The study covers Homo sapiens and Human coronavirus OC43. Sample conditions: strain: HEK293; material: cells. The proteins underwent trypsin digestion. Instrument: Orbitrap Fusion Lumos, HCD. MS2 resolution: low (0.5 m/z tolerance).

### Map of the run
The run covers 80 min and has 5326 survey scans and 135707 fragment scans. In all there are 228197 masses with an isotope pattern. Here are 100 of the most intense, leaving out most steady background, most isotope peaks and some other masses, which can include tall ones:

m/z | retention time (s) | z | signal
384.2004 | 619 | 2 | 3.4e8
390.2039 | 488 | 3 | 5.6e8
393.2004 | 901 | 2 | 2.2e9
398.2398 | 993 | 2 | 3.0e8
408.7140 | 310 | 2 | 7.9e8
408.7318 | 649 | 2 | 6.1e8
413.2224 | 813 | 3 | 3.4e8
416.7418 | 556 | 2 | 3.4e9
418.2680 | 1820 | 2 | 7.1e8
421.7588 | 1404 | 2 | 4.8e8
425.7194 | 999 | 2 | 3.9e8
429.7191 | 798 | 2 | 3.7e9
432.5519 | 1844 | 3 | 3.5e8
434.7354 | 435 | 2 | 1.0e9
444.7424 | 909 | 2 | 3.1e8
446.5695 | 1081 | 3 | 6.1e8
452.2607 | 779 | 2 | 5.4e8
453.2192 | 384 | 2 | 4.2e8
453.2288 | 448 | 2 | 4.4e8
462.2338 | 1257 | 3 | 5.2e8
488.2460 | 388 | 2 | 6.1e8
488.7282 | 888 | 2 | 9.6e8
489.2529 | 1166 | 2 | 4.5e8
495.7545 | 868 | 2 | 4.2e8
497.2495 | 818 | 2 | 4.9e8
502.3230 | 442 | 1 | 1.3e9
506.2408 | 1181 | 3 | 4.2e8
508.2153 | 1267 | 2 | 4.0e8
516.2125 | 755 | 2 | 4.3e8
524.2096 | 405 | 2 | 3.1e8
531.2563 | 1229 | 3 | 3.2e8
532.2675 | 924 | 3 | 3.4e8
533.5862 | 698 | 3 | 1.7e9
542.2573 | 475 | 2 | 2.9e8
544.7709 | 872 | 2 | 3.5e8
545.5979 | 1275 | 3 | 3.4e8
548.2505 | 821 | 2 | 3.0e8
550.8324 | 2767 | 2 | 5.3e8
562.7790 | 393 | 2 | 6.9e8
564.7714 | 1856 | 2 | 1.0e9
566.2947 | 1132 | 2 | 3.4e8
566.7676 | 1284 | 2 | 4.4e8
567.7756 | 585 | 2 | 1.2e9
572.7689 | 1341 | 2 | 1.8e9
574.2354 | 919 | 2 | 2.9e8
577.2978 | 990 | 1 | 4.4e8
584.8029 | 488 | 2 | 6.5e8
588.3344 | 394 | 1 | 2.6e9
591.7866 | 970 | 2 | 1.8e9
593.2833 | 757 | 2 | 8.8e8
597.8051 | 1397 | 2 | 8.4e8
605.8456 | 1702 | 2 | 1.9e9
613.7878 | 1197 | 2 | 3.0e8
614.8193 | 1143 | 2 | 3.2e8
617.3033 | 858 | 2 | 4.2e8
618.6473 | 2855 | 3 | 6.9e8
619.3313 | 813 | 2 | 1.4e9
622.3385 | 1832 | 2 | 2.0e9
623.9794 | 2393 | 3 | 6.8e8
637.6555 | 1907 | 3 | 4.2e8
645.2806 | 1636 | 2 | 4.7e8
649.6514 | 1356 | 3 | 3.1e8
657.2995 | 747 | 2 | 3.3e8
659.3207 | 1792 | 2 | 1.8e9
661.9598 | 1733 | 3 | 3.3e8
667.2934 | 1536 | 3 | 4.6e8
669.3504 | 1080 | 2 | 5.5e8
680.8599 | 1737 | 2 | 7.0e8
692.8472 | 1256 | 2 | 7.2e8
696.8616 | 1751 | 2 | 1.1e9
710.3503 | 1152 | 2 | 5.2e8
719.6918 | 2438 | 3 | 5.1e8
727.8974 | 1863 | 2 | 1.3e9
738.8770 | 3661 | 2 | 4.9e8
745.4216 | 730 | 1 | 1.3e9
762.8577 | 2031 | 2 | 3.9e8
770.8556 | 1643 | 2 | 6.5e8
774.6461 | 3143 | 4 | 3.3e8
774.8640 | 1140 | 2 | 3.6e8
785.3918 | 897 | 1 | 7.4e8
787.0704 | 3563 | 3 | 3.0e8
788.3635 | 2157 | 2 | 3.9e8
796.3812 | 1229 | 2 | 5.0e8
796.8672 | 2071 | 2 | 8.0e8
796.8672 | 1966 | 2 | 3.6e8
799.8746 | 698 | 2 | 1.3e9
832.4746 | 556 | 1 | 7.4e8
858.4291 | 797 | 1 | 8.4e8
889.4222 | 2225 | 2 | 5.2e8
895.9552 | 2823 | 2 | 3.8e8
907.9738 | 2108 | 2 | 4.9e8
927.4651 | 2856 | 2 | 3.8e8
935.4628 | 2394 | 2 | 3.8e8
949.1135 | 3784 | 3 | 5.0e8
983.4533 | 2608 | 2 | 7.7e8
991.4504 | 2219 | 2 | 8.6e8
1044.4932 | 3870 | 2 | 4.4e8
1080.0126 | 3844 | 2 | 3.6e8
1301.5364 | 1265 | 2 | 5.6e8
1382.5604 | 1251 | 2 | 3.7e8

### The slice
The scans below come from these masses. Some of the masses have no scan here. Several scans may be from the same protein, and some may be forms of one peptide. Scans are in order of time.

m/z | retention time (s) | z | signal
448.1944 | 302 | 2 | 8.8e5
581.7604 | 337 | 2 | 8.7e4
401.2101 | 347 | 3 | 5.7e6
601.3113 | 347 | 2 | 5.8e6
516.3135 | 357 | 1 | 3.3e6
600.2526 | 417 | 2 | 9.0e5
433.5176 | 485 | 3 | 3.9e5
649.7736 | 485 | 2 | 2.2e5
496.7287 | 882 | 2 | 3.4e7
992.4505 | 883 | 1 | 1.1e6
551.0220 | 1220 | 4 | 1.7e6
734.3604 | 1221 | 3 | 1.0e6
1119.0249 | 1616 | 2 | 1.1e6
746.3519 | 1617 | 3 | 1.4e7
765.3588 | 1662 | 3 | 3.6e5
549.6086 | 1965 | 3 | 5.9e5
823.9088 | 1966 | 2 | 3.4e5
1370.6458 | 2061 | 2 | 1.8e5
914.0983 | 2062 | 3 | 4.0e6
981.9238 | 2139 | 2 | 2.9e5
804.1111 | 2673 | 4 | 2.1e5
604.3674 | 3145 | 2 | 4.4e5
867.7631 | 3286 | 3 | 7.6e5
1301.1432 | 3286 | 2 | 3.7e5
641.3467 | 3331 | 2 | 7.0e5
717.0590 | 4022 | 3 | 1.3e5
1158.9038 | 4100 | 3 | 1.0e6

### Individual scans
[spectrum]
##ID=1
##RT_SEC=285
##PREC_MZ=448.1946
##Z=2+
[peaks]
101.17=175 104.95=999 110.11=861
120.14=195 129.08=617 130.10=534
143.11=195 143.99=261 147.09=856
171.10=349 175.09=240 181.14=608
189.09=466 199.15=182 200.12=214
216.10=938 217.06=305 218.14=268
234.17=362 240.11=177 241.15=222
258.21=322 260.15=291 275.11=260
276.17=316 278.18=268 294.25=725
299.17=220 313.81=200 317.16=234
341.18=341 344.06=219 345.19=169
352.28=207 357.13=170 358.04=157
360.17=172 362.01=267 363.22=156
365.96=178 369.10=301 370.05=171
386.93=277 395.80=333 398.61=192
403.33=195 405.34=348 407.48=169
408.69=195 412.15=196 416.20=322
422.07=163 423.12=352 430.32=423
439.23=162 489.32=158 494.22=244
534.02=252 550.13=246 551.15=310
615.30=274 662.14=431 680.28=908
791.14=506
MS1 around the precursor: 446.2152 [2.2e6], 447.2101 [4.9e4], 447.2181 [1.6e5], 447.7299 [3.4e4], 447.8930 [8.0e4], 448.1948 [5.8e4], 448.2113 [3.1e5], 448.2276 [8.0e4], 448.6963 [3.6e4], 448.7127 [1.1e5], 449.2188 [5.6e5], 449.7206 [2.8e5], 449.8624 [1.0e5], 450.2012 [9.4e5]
Fragment ions: [(129.08, "y1-H2O+"), (147.09, "y1+"), (199.15, "b2-NH3+"), (216.10, "b2+"), (276.17, "y2-H2O+ or y4++"), (294.25, "y2+"), (317.16, "a3+"), (422.07, "y3+"), (439.23, "precursor-H2O++"), (551.15, "y4+"), (680.28, "y5+")]
Rank 1: QSEEQM[+15.9949]K (more likely than not); or SQEEQM[+15.9949]K (less likely)
Two adjacent residues could be the other way round.
Protein: Probable ATP-dependent RNA helicase DDX20 (DDX20, Q9UHI6), if the peptide is right

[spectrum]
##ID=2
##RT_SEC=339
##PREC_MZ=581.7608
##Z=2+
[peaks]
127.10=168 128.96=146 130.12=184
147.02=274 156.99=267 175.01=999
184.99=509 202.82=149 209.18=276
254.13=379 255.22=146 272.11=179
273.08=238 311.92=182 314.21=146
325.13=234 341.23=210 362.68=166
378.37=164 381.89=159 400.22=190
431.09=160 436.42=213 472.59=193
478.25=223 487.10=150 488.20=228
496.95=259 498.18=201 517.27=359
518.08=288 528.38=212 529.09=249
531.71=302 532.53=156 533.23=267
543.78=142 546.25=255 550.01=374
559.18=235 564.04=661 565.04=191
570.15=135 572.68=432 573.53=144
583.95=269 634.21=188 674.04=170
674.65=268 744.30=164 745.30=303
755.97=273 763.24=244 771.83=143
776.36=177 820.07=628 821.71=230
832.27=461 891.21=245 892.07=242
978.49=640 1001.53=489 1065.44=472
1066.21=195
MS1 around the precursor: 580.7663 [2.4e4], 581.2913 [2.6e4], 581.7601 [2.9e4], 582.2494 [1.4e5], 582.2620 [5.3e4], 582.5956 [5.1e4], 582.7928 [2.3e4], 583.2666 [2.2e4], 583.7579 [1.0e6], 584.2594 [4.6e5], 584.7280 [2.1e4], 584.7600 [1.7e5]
Fragment ions: [(156.99, "a2+ or y1-H2O+"), (175.01, "y1+"), (184.99, "b2+"), (254.13, "b3-H2O+"), (272.11, "b3+"), (325.13, "b4-H2O+"), (400.22, "y3+ or b5+"), (487.10, "y4+"), (529.09, "b6+"), (533.23, "y10++"), (572.68, "precursor-H2O++"), (634.21, "y5+"), (763.24, "y6+ or b8+"), (820.07, "y7+"), (891.21, "y8+"), (978.49, "y9+"), (1065.44, "y10+")]
Rank 1: PSSAGEM[+15.9949]SPQR (almost certain)
Protein: Pleckstrin homology domain-containing family G member 3 (PLEKHG3, A1L390)

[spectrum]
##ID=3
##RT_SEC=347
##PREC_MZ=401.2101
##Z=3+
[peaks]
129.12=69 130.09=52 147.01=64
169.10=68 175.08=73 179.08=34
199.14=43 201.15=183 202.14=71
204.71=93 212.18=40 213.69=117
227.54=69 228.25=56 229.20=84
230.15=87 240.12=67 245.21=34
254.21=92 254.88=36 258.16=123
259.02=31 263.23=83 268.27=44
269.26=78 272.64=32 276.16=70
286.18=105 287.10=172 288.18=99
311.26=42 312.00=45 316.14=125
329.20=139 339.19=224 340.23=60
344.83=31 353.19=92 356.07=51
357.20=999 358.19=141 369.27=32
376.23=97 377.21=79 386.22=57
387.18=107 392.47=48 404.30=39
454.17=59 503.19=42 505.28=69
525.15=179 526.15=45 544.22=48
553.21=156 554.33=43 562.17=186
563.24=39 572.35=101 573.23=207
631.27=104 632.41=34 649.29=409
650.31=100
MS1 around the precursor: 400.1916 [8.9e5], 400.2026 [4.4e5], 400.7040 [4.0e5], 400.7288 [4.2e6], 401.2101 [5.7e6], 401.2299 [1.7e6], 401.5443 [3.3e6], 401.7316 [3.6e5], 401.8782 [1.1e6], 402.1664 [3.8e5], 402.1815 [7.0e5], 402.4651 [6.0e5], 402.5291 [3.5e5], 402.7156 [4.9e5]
Fragment ions: [(129.12, "y1-H2O+"), (147.01, "y1+"), (258.16, "a2+ or y2-H2O+"), (276.16, "y2+"), (286.18, "b2+"), (316.14, "y6-H2O++"), (329.20, "a3+"), (339.19, "b3-H2O+"), (357.20, "b3+"), (358.19, "b3+ iso1"), (386.22, "y3-H2O+"), (387.18, "y3-NH3+"), (454.17, "b4+"), (505.28, "y4+"), (553.21, "b5+"), (554.33, "b5+ iso1"), (562.17, "y5+"), (563.24, "y5+ iso1"), (631.27, "y6-H2O+"), (632.41, "y6-H2O+ iso1"), (649.29, "y6+"), (650.31, "y6+ iso1")]
Rank 1: ERAPVSGTQEK (almost certain)
Protein: RAF proto-oncogene serine/threonine-protein kinase (RAF1, P04049)

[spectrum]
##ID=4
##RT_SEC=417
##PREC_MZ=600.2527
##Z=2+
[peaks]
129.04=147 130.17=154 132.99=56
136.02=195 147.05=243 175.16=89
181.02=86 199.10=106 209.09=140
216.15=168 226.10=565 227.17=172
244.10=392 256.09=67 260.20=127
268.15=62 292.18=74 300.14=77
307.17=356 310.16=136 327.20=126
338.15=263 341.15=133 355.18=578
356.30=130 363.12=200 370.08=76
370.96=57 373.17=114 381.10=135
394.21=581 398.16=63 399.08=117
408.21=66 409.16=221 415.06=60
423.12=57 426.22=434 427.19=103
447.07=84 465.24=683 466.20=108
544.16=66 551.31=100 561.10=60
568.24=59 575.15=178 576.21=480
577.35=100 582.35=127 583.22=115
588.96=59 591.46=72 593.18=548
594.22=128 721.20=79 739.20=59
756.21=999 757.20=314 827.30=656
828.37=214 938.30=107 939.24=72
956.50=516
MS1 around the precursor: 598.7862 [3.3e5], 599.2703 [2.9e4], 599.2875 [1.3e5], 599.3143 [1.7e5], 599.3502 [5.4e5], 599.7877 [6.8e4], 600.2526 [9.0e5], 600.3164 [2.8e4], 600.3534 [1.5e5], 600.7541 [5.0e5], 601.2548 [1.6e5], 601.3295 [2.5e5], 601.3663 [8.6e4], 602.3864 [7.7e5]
Fragment ions: [(129.04, "y1-H2O+"), (130.17, "y1-NH3+"), (136.02, "immonium Y"), (147.05, "y1+"), (216.15, "a2+"), (226.10, "b2-H2O+"), (244.10, "b2+"), (307.17, "y2+"), (355.18, "b3-H2O+"), (356.30, "b3-H2O+ iso1"), (373.17, "b3+"), (394.21, "y3+"), (426.22, "b4-H2O+"), (465.24, "y4+"), (466.20, "y4+ iso1"), (591.46, "precursor-H2O++"), (593.18, "y5+"), (594.22, "y5+ iso1"), (739.20, "y6-NH3+"), (756.21, "y6+"), (757.20, "y6+ iso1"), (827.30, "y7+"), (828.37, "y7+ iso1"), (956.50, "y8+")]
Rank 1: ENEAYQASC[+57.0215]K (almost certain)
Protein: Tubulin delta chain (TUBD1, Q9UJT1)

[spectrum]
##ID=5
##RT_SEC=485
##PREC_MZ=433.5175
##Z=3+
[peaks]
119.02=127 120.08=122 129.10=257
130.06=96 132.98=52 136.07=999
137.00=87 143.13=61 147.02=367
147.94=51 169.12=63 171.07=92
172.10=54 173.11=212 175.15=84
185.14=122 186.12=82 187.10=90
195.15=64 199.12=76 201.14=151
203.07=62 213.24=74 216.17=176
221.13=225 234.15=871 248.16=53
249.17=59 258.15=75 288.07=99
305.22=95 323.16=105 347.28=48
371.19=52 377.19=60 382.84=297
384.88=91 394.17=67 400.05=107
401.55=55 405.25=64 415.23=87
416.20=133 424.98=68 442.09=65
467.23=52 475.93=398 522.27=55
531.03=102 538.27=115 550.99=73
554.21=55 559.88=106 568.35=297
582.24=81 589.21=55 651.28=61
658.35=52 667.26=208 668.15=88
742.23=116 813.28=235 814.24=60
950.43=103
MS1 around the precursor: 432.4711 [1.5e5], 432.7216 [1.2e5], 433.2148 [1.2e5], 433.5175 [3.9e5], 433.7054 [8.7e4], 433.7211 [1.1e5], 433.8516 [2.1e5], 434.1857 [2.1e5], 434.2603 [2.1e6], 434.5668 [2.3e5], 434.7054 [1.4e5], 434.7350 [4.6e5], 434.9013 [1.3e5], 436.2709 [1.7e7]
Fragment ions: [(129.10, "y1-H2O+"), (136.07, "immonium Y"), (147.02, "y1+"), (175.15, "b3++"), (203.07, "b2-H2O+"), (221.13, "b2+"), (258.15, "y2-NH3+"), (475.93, "y7++"), (568.35, "y9++"), (582.24, "y4+"), (742.23, "y5+"), (813.28, "y6+"), (814.24, "y6+ iso1"), (950.43, "y7+")]
Rank 1: YGQHAC[+57.0215]FC[+57.0215]QK (almost certain)
Protein: Tubulin delta chain (TUBD1, Q9UJT1)

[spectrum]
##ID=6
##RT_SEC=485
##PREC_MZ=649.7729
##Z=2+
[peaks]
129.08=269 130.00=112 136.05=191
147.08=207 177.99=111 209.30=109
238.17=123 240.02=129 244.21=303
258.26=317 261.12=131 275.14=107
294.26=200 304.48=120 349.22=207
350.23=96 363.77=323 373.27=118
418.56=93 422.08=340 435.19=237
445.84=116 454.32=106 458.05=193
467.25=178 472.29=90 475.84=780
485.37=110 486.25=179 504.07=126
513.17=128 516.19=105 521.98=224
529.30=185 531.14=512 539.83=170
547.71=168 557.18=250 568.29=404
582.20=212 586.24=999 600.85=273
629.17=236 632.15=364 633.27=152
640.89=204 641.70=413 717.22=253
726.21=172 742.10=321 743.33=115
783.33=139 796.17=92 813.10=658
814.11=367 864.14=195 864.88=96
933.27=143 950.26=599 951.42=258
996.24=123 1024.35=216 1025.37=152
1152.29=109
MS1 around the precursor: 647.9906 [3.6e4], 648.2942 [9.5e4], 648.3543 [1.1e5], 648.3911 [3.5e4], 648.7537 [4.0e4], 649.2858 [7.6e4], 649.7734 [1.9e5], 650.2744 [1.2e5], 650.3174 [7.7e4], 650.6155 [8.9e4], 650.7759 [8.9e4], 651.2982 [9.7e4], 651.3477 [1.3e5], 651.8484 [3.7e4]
Same neutral mass as scan 5, at another charge and at about the same time. The peaks in common include that scan's y1+, y4+, y5+, y6+, y7+, y7++ and y9++.
Fragment ions: [(129.08, "y1-H2O+"), (147.08, "y1+"), (275.14, "y2+"), (349.22, "b3+"), (435.19, "y3+"), (475.84, "y7++"), (486.25, "b4+"), (539.83, "y8++"), (557.18, "b5+"), (568.29, "y9++"), (582.20, "y4+"), (640.89, "precursor-H2O++"), (641.70, "precursor-NH3++"), (717.22, "b6+"), (742.10, "y5+"), (813.10, "y6+"), (814.11, "y6+ iso1"), (864.14, "b7+"), (933.27, "y7-NH3+"), (950.26, "y7+"), (951.42, "y7+ iso1"), (1024.35, "b8+"), (1025.37, "b8+ iso1"), (1152.29, "b9+")]
Rank 1: YGQHAC[+57.0215]FC[+57.0215]QK (almost certain)
Protein: Tubulin delta chain (TUBD1, Q9UJT1)

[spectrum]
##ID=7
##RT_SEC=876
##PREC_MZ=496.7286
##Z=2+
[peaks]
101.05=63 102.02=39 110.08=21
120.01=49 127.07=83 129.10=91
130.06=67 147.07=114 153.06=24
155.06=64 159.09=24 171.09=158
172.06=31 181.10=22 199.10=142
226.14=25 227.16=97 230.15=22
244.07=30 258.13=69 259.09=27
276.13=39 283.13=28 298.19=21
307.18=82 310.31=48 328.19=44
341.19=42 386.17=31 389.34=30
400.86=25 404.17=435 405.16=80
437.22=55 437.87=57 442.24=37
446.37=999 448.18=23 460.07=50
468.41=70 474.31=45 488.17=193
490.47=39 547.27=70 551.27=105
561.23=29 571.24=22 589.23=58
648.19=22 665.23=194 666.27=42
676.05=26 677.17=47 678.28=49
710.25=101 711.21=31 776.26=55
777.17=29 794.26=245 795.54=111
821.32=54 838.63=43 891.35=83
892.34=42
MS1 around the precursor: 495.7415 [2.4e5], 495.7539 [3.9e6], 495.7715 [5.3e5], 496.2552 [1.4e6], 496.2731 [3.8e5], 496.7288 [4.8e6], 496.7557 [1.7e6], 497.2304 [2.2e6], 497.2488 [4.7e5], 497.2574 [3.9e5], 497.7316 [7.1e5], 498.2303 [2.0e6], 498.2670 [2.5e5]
Fragment ions: [(120.01, "immonium F"), (129.10, "y1-H2O+"), (147.07, "y1+"), (171.09, "a2+"), (181.10, "b2-H2O+"), (199.10, "b2+"), (276.13, "y4++"), (307.18, "y2+"), (328.19, "b3+"), (386.17, "y3-H2O+"), (404.17, "y3+"), (405.16, "y3+ iso1"), (442.24, "b4+"), (446.37, "y7++"), (551.27, "y4+"), (561.23, "a5+"), (571.24, "b5-H2O+"), (589.23, "b5+"), (665.23, "y5+"), (666.27, "y5+ iso1"), (776.26, "y6-H2O+"), (777.17, "y6-H2O+ iso1"), (794.26, "y6+"), (891.35, "y7+"), (892.34, "y7+ iso1")]
Rank 1: TPENFPC[+57.0215]K (almost certain)
Protein: Plasminogen (PLG, P00747)

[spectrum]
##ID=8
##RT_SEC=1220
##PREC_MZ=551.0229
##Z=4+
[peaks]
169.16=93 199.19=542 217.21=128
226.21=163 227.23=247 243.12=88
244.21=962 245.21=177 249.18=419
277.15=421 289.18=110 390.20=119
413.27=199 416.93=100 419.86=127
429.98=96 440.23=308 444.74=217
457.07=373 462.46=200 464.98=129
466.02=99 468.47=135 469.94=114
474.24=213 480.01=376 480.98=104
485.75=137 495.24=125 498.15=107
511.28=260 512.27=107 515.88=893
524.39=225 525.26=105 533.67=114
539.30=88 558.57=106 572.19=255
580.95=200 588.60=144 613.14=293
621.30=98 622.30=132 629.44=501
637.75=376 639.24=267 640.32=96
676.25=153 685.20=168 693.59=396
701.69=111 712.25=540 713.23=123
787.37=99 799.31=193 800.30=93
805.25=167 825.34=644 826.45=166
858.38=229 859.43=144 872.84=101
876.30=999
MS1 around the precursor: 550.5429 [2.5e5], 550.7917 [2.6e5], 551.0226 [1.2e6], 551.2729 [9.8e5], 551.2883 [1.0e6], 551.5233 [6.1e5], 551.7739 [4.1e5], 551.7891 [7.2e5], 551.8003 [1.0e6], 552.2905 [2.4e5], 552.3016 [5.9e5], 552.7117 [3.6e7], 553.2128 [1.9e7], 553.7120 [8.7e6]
Fragment ions: [(244.21, "y2+"), (440.23, "y4+"), (511.28, "y5+"), (512.27, "y5+ iso1"), (524.39, "b10++"), (580.95, "b11++"), (621.30, "y6-H2O+"), (622.30, "y6-NH3+"), (637.75, "b12++"), (639.24, "y6+"), (640.32, "y6+ iso1"), (799.31, "y7+"), (800.30, "y7+ iso1")]
Rank 1: QSPFHGNHAAINQC[+57.0215]QAPVPK (almost certain)
Protein: Protein FAM117B (FAM117B, Q6P1L5)

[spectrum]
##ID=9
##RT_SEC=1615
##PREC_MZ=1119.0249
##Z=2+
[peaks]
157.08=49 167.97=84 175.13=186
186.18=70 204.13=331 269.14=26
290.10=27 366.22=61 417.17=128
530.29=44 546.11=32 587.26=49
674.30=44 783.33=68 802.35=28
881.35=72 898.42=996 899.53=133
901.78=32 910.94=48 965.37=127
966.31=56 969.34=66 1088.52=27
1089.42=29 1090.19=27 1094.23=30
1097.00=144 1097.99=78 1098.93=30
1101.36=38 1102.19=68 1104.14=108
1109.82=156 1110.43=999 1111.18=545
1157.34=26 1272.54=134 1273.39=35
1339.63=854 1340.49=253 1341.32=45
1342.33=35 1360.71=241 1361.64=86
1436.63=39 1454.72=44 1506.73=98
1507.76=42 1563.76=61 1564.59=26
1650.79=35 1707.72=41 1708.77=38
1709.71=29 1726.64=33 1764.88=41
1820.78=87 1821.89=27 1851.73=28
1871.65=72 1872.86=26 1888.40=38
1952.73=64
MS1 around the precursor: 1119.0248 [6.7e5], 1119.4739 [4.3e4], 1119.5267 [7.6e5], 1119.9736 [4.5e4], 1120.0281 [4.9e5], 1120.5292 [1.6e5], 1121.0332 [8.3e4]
Fragment ions: [(157.08, "y1-H2O+"), (175.13, "y1+"), (417.17, "y3+"), (530.29, "b5+"), (546.11, "y4+"), (587.26, "b6+"), (674.30, "y5+"), (783.33, "b8+"), (802.35, "y6+"), (881.35, "b9-NH3+"), (898.42, "b9+"), (899.53, "b9+ iso1"), (910.94, "b17++"), (965.37, "y7+"), (966.31, "y7+ iso1"), (969.34, "b10+"), (1109.82, "precursor-H2O++"), (1272.54, "b13+"), (1273.39, "b13+ iso1"), (1339.63, "y11+"), (1340.49, "y11+ iso1"), (1436.63, "y12-H2O+"), (1454.72, "y12+"), (1563.76, "b15+"), (1564.59, "b15+ iso1"), (1650.79, "y14+"), (1707.72, "y15+"), (1708.77, "y15+ iso1"), (1764.88, "y16+"), (1820.78, "b17+"), (1821.89, "b17+ iso1"), (1851.73, "y17+"), (1952.73, "y18+")]
Rank 1: RQTSGGPVDASSEYQQELER (almost certain)
Protein: ATP synthase peripheral stalk subunit F6, mitochondrial (ATP5PF, P18859)

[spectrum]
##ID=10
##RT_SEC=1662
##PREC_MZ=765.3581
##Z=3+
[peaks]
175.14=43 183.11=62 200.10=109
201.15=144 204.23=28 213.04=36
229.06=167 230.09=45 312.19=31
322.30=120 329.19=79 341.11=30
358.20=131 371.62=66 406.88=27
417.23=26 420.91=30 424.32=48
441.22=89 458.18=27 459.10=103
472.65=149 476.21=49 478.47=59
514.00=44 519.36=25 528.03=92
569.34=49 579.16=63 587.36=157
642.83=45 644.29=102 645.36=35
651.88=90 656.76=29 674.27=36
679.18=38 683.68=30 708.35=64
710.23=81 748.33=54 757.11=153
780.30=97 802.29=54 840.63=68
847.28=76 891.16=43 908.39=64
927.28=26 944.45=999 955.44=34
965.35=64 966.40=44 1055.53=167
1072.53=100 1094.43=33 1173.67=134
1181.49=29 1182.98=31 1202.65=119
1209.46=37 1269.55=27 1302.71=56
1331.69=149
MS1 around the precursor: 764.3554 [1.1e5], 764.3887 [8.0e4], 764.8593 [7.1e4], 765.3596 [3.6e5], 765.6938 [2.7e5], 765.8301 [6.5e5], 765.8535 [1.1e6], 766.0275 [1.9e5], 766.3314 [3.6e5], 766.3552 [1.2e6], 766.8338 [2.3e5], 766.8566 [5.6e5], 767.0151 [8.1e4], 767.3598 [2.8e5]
Relative to scan 9, the neutral mass is about 57.02 Da heavier. Recurring here: that scan's y1+, y3+ and y5+. Shifted by that mass: scan 9's b5+ to 587.36, b6+ to 644.29, b8+ to 840.63, b9+ to 955.44.
Fragment ions: [(175.14, "y1+"), (417.23, "y3+"), (420.91, "b8++"), (478.47, "b9++"), (514.00, "b10++"), (569.34, "b5-H2O+"), (587.36, "b5+"), (644.29, "b6+"), (645.36, "b6+ iso1"), (674.27, "y5+"), (840.63, "b8+"), (955.44, "b9+"), (1094.43, "y8+"), (1181.49, "y9+")]
Rank 1: [+57.0215]-RQTSGGPVDASSEYQQELER (more likely than not)
Protein: ATP synthase peripheral stalk subunit F6, mitochondrial (ATP5PF, P18859), if the peptide is right

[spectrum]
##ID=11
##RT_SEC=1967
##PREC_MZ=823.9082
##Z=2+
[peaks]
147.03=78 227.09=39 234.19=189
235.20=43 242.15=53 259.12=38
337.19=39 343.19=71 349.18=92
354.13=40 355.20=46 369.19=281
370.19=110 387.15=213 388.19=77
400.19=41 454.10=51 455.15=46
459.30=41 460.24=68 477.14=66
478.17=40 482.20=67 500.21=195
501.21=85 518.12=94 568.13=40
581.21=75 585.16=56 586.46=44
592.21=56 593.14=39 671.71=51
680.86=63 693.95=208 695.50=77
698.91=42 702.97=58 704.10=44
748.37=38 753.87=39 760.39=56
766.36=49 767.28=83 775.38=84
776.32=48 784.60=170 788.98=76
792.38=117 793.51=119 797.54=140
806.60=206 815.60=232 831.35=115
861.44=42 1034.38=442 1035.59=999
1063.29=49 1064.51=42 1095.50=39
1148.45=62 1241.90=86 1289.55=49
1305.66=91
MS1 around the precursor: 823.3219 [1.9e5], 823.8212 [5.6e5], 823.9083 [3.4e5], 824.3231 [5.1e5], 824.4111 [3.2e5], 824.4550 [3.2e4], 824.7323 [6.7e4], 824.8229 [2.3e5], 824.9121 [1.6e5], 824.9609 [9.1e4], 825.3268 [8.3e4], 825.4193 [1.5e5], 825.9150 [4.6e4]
Fragment ions: [(259.12, "b2+"), (369.19, "y3+"), (387.15, "b3+"), (388.19, "b3+ iso1"), (482.20, "b4-H2O+"), (500.21, "b4+"), (501.21, "b4+ iso1"), (518.12, "y9++"), (581.21, "y5+"), (792.38, "y7-NH3+"), (1034.38, "y9+")]
Rank 1: EEQLIPQDIPDGHR (almost certain)
Protein: Protein FAM117B (FAM117B, Q6P1L5)

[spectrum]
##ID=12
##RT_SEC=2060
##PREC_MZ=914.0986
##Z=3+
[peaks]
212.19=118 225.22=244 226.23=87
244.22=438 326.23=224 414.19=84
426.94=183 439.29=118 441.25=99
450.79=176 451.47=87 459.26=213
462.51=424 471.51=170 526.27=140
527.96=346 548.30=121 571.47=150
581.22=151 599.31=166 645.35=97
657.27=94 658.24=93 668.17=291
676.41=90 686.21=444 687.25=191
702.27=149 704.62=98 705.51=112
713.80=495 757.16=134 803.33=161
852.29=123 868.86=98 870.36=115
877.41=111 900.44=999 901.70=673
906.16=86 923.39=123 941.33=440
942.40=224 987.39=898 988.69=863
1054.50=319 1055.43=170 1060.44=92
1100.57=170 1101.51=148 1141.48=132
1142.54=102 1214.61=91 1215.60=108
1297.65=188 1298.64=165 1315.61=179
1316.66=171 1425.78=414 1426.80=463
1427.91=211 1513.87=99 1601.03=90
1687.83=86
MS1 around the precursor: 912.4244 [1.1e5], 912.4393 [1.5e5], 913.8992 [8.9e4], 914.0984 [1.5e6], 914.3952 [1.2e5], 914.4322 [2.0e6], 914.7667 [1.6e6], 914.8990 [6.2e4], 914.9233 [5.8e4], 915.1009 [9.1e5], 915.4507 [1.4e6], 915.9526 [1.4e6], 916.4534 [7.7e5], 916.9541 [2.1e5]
Fragment ions: [(225.22, "b2+"), (244.22, "y2+"), (441.25, "b4+ or y4-H2O+"), (450.79, "y8++"), (459.26, "y4+"), (471.51, "b10++"), (527.96, "b11++ or b5+"), (571.47, "b12++"), (581.22, "b6-H2O+"), (599.31, "b6+"), (645.35, "y5+"), (668.17, "b7-H2O+"), (686.21, "b7+"), (687.25, "b7+ iso1"), (702.27, "y6+"), (713.80, "y13++"), (757.16, "y14++"), (803.33, "y7+"), (852.29, "b9-H2O+"), (870.36, "b9+"), (877.41, "b18++"), (900.44, "y8+"), (923.39, "b10-H2O+"), (941.33, "b10+"), (942.40, "b10+ iso1"), (987.39, "y9+"), (1054.50, "b11+"), (1055.43, "b11+ iso1"), (1100.57, "y10+"), (1101.51, "y10+ iso1"), (1141.48, "b12+ or b23++"), (1214.61, "y11+"), (1297.65, "b26++ or b14-H2O+"), (1315.61, "b14+"), (1316.66, "b14+ iso1"), (1425.78, "y13+"), (1426.80, "y13+ iso1")]
Rank 1: SHSESASPSALSSSPNNLSPTGWSQPK (almost certain)
Protein: RAF proto-oncogene serine/threonine-protein kinase (RAF1, P04049)

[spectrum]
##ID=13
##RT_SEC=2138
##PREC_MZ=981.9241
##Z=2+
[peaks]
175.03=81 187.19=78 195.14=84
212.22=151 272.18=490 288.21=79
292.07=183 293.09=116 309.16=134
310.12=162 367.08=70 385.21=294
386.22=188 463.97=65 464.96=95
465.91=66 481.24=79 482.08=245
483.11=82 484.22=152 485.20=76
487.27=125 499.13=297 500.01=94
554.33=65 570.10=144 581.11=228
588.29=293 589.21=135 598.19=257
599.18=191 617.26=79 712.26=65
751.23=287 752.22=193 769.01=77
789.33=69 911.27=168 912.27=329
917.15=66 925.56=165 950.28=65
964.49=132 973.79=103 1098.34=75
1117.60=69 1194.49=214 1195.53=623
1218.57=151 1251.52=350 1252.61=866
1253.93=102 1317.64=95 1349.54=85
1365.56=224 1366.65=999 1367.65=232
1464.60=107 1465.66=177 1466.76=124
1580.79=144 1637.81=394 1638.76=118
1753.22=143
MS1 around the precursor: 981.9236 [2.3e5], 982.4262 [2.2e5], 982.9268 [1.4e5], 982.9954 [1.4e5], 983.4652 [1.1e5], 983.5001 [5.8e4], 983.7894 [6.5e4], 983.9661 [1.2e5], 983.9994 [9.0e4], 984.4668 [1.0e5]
Fragment ions: none made
Rank 1: not identified

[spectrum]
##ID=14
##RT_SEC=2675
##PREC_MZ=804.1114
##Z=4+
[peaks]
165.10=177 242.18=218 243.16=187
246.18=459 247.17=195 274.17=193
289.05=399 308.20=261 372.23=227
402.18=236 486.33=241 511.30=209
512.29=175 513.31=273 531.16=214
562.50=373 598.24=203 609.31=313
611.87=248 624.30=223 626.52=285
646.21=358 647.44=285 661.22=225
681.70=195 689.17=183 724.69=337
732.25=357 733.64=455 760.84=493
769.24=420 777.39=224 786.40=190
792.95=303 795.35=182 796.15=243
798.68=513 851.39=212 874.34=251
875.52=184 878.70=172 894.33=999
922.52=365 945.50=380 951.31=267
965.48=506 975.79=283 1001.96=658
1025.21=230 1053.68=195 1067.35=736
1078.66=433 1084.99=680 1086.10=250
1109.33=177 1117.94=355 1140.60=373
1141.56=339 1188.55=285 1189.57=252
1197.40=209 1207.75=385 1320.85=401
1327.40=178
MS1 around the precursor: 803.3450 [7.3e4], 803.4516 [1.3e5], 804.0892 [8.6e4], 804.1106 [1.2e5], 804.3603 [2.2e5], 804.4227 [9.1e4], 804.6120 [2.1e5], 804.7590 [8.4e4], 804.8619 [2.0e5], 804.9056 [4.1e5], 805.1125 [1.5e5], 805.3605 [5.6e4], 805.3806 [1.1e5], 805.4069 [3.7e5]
Fragment ions: [(246.18, "y2+"), (513.31, "y8++"), (609.31, "y5+"), (760.84, "y18+++"), (798.68, "y19+++"), (894.33, "y14++"), (922.52, "y22+++"), (951.31, "y15++"), (975.79, "y23+++"), (1001.96, "y16++"), (1067.35, "y17++"), (1140.60, "y18++"), (1188.55, "y9+"), (1189.57, "y9+ iso1"), (1197.40, "y19++")]
Rank 1: AAFC[+57.0215]LEELM[+15.9949]MTNPHNHLYC[+57.0215]QQYAEVK (about even); or AAFC[+57.0215]LEELMM[+15.9949]TNPHNHLYC[+57.0215]QQYAEVK (less likely)
The fragments leave the site open.
Protein: ER membrane protein complex subunit 2 (EMC2, Q15006)

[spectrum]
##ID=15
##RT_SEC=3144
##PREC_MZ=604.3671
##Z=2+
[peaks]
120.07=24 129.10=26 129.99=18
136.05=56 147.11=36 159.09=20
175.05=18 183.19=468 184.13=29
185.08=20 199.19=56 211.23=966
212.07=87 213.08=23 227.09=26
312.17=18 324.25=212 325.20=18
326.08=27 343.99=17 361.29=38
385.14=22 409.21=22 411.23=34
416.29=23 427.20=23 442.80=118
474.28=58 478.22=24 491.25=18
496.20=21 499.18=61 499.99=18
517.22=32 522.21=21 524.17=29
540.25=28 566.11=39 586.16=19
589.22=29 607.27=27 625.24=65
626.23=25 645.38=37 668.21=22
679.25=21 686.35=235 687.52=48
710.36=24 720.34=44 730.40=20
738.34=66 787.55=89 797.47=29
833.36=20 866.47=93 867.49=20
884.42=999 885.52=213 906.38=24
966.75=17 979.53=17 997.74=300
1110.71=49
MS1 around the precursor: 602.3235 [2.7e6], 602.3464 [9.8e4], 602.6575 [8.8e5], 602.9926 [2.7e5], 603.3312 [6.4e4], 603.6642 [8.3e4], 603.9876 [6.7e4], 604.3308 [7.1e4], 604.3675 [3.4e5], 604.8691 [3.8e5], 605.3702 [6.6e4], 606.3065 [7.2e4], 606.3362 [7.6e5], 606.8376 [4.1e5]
Fragment ions: [(129.10, "y1-H2O+"), (147.11, "y1+"), (183.19, "a2+"), (211.23, "b2+"), (324.25, "b3+"), (361.29, "y3+"), (442.80, "y8++"), (474.28, "y4+"), (522.21, "b5+"), (686.35, "y6+"), (687.52, "y6+ iso1"), (787.55, "y7+"), (866.47, "y8-H2O+"), (884.42, "y8+"), (885.52, "y8+ iso1"), (997.74, "y9+"), (1110.71, "y10+")]
Rank 1: PLLPTPDLTLK (almost certain)
Protein: Protein FAM117B (FAM117B, Q6P1L5)

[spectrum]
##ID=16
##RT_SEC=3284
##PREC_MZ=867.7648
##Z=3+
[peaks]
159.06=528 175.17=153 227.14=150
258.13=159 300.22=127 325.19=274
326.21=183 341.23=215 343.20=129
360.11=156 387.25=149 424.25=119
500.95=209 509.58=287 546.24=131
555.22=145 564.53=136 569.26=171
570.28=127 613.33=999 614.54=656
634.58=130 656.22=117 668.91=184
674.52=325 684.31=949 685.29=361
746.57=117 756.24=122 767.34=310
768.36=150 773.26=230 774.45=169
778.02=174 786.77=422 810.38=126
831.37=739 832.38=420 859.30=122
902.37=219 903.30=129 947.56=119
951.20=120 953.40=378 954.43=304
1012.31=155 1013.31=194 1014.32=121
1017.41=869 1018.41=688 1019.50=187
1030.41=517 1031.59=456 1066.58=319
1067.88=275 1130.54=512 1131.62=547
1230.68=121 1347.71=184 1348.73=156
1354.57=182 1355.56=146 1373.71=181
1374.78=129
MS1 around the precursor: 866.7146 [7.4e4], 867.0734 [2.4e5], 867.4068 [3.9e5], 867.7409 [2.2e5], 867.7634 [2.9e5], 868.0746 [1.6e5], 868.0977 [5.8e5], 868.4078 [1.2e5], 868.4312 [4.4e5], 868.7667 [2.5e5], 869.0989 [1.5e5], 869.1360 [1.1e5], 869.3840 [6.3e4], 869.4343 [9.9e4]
Fragment ions: [(159.06, "immonium W"), (175.17, "y1+"), (387.25, "y3+"), (546.24, "b5+"), (613.33, "y5+"), (656.22, "b6-H2O+"), (684.31, "y6+"), (685.29, "y6+ iso1"), (756.24, "b7-NH3+"), (773.26, "b7+"), (786.77, "y14++"), (831.37, "y7+"), (832.38, "y7+ iso1"), (902.37, "b8+"), (903.30, "b8+ iso1"), (1012.31, "b9-H2O+"), (1013.31, "b9-NH3+"), (1014.32, "b9-NH3+ iso1"), (1017.41, "y8+"), (1018.41, "y8+ iso1"), (1030.41, "b9+"), (1130.54, "y9+"), (1354.57, "b13-H2O+"), (1355.56, "b13-H2O+ iso1"), (1373.71, "y12+"), (1374.78, "y12+ iso1")]
Rank 1: WSGSQQVEQPTGSVLWM[+15.9949]APEVIR (almost certain)
Protein: RAF proto-oncogene serine/threonine-protein kinase (RAF1, P04049)

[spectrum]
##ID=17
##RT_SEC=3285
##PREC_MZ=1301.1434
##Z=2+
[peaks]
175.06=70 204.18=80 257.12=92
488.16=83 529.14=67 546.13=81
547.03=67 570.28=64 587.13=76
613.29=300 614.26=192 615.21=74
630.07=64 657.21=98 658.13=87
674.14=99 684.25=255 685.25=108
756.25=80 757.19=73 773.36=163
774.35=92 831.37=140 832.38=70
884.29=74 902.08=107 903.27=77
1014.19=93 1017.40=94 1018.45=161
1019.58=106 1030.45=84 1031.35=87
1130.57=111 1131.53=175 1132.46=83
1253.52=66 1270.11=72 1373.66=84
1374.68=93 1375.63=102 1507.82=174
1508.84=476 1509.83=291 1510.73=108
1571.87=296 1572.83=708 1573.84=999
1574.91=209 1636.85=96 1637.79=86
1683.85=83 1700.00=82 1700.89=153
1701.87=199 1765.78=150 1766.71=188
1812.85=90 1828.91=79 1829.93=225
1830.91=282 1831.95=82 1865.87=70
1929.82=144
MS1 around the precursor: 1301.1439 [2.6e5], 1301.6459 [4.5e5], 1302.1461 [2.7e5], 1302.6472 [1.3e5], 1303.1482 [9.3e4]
The same neutral mass as scan 16, in a different charge state and at about the same time. The peaks in common include that scan's b9+, y1+, y5+, y6+, y7+, y8+, y9+ and y12+.
Fragment ions: [(175.06, "y1+"), (529.14, "b5-NH3+"), (546.13, "b5+"), (613.29, "y5+"), (657.21, "b6-NH3+"), (674.14, "b6+"), (684.25, "y6+"), (685.25, "y6+ iso1"), (756.25, "b7-NH3+"), (773.36, "b7+"), (774.35, "b7+ iso1"), (831.37, "y7+"), (832.38, "y7+ iso1"), (884.29, "b8-H2O+"), (1017.40, "y8+"), (1030.45, "b9+"), (1130.57, "y9+"), (1373.66, "y12+"), (1571.87, "y14+"), (1700.00, "y15+"), (1828.91, "y16+")]
Rank 1: WSGSQQVEQPTGSVLWM[+15.9949]APEVIR (almost certain)
Protein: RAF proto-oncogene serine/threonine-protein kinase (RAF1, P04049)

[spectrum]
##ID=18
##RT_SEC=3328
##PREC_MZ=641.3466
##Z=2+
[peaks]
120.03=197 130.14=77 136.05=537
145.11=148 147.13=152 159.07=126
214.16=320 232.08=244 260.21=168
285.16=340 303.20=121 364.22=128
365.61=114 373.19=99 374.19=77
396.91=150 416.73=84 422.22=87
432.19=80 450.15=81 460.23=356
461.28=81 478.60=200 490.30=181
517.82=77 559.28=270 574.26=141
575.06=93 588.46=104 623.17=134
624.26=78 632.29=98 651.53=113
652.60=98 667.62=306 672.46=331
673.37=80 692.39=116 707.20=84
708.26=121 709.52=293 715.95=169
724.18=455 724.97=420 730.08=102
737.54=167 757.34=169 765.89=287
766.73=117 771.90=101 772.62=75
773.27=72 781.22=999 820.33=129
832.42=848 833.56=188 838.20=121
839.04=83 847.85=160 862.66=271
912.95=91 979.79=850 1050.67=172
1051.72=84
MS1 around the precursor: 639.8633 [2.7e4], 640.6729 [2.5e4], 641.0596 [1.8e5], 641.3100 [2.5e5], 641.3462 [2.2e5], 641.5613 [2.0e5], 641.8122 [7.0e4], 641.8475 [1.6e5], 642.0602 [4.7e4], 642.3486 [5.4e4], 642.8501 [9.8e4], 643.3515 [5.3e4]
Fragment ions: [(120.03, "immonium F"), (130.14, "y1-NH3+"), (145.11, "b2+"), (147.13, "y1+"), (214.16, "b3-H2O+"), (232.08, "b3+"), (260.21, "y2+"), (285.16, "b4-H2O+"), (303.20, "b4+"), (373.19, "y3+"), (416.73, "y7++"), (422.22, "a5+"), (432.19, "b5-H2O+"), (450.15, "b5+"), (460.23, "y4+"), (461.28, "y4+ iso1"), (490.30, "y8++"), (559.28, "y5+"), (632.29, "precursor-H2O++"), (672.46, "y6+"), (673.37, "y6+ iso1"), (832.42, "y7+"), (833.56, "y7+ iso1"), (979.79, "y8+"), (1050.67, "y9+"), (1051.72, "y9+ iso1")]
Rank 1: SGSAFC[+57.0215]LVSILK (almost certain)
Protein: Protein FAM117B (FAM117B, Q6P1L5)

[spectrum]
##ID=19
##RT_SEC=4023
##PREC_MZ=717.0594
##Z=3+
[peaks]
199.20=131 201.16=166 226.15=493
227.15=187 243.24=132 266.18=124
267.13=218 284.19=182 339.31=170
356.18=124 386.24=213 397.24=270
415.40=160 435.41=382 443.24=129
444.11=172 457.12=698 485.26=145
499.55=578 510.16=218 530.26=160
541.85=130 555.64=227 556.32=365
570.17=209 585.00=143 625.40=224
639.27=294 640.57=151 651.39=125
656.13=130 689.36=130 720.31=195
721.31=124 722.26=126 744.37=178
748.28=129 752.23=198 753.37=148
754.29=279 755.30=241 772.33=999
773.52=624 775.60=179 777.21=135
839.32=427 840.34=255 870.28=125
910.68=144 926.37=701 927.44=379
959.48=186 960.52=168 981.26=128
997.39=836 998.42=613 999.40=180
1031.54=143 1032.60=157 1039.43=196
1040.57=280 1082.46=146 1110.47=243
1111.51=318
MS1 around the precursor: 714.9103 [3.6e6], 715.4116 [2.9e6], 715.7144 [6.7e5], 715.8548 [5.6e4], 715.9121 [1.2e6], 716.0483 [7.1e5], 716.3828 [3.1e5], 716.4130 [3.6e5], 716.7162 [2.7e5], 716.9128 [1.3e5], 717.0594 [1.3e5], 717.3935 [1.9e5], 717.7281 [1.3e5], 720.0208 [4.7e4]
Fragment ions: [(199.20, "y3++ or b3-H2O++"), (397.24, "y3+"), (435.41, "b7++"), (499.55, "b8++"), (510.16, "y4+"), (555.64, "b9++"), (639.27, "y5+"), (689.36, "y12++"), (752.23, "y6+"), (772.33, "b6+"), (773.52, "b6+ iso1"), (839.32, "y7+"), (840.34, "y7+ iso1"), (926.37, "y8+"), (927.44, "y8+ iso1"), (997.39, "b8+"), (998.42, "b8+ iso1"), (1039.43, "y9+"), (1110.47, "b9+")]
Rank 1: EERPLFPQILSSIELLQH (almost certain)
Protein: RAF proto-oncogene serine/threonine-protein kinase (RAF1, P04049)

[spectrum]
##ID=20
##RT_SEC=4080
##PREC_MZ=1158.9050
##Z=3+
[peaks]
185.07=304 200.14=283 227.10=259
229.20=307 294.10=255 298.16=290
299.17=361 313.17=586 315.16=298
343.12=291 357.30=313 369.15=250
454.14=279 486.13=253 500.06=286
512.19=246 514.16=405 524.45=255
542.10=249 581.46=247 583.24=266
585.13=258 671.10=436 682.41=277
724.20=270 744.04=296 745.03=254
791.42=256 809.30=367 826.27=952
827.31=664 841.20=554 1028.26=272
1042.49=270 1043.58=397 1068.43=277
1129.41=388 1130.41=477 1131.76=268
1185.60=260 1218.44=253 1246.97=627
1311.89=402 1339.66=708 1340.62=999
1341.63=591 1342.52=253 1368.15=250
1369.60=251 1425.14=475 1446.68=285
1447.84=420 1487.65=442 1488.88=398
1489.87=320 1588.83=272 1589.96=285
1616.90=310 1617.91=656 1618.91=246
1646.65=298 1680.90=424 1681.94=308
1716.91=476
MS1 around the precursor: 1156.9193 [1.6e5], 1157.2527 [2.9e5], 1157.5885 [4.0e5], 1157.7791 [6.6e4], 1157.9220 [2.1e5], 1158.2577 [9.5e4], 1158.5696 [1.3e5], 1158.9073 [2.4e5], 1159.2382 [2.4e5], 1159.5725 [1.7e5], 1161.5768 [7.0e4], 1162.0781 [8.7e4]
Fragment ions: none made
Rank 1: unknown

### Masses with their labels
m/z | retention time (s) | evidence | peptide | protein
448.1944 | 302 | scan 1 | QSEEQM[+15.9949]K (uncertain) | DDX20, if the peptide is right
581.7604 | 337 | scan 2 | PSSAGEM[+15.9949]SPQR | PLEKHG3
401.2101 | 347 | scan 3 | ERAPVSGTQEK | RAF1
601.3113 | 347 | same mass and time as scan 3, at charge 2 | ERAPVSGTQEK | RAF1
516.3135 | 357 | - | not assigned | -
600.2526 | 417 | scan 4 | ENEAYQASC[+57.0215]K | TUBD1
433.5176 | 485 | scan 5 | YGQHAC[+57.0215]FC[+57.0215]QK | TUBD1
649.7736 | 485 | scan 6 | YGQHAC[+57.0215]FC[+57.0215]QK | TUBD1
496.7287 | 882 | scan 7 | TPENFPC[+57.0215]K | PLG
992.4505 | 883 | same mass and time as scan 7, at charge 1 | TPENFPC[+57.0215]K | PLG
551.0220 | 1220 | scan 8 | QSPFHGNHAAINQC[+57.0215]QAPVPK | FAM117B
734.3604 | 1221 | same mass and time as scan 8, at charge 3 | QSPFHGNHAAINQC[+57.0215]QAPVPK | FAM117B
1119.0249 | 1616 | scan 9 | RQTSGGPVDASSEYQQELER | ATP5PF
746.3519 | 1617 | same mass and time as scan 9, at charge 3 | RQTSGGPVDASSEYQQELER | ATP5PF
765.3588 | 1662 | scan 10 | [+57.0215]-RQTSGGPVDASSEYQQELER (uncertain) | ATP5PF, if the peptide is right
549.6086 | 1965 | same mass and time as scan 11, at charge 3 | EEQLIPQDIPDGHR | FAM117B
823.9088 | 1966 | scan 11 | EEQLIPQDIPDGHR | FAM117B
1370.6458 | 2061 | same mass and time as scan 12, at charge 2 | SHSESASPSALSSSPNNLSPTGWSQPK | RAF1
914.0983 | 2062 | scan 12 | SHSESASPSALSSSPNNLSPTGWSQPK | RAF1
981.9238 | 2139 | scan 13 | not assigned | -
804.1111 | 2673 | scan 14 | AAFC[+57.0215]LEELM[+15.9949]MTNPHNHLYC[+57.0215]QQYAEVK (site uncertain) | EMC2
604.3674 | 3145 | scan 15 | PLLPTPDLTLK | FAM117B
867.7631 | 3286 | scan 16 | WSGSQQVEQPTGSVLWM[+15.9949]APEVIR | RAF1
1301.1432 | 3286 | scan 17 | WSGSQQVEQPTGSVLWM[+15.9949]APEVIR | RAF1
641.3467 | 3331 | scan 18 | SGSAFC[+57.0215]LVSILK | FAM117B
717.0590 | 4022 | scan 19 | EERPLFPQILSSIELLQH | RAF1
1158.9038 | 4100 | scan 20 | not assigned | -

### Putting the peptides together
- Scans 3, 12, 16, 17 and 19: 4 peptides of RAF proto-oncogene serine/threonine-protein kinase (RAF1, P04049). These scans cover residues 283-309, 317-327, 496-518 and 594-611 of its 648 residues.
- Scans 4, 5 and 6: 2 peptides of Tubulin delta chain (TUBD1, Q9UJT1). These scans cover residues 38-47 and 88-97 of its 453 residues.
- Scans 8, 11, 15 and 18: 4 peptides of Protein FAM117B (FAM117B, Q6P1L5). These scans cover residues 306-325, 364-377 and 508-530 of its 589 residues.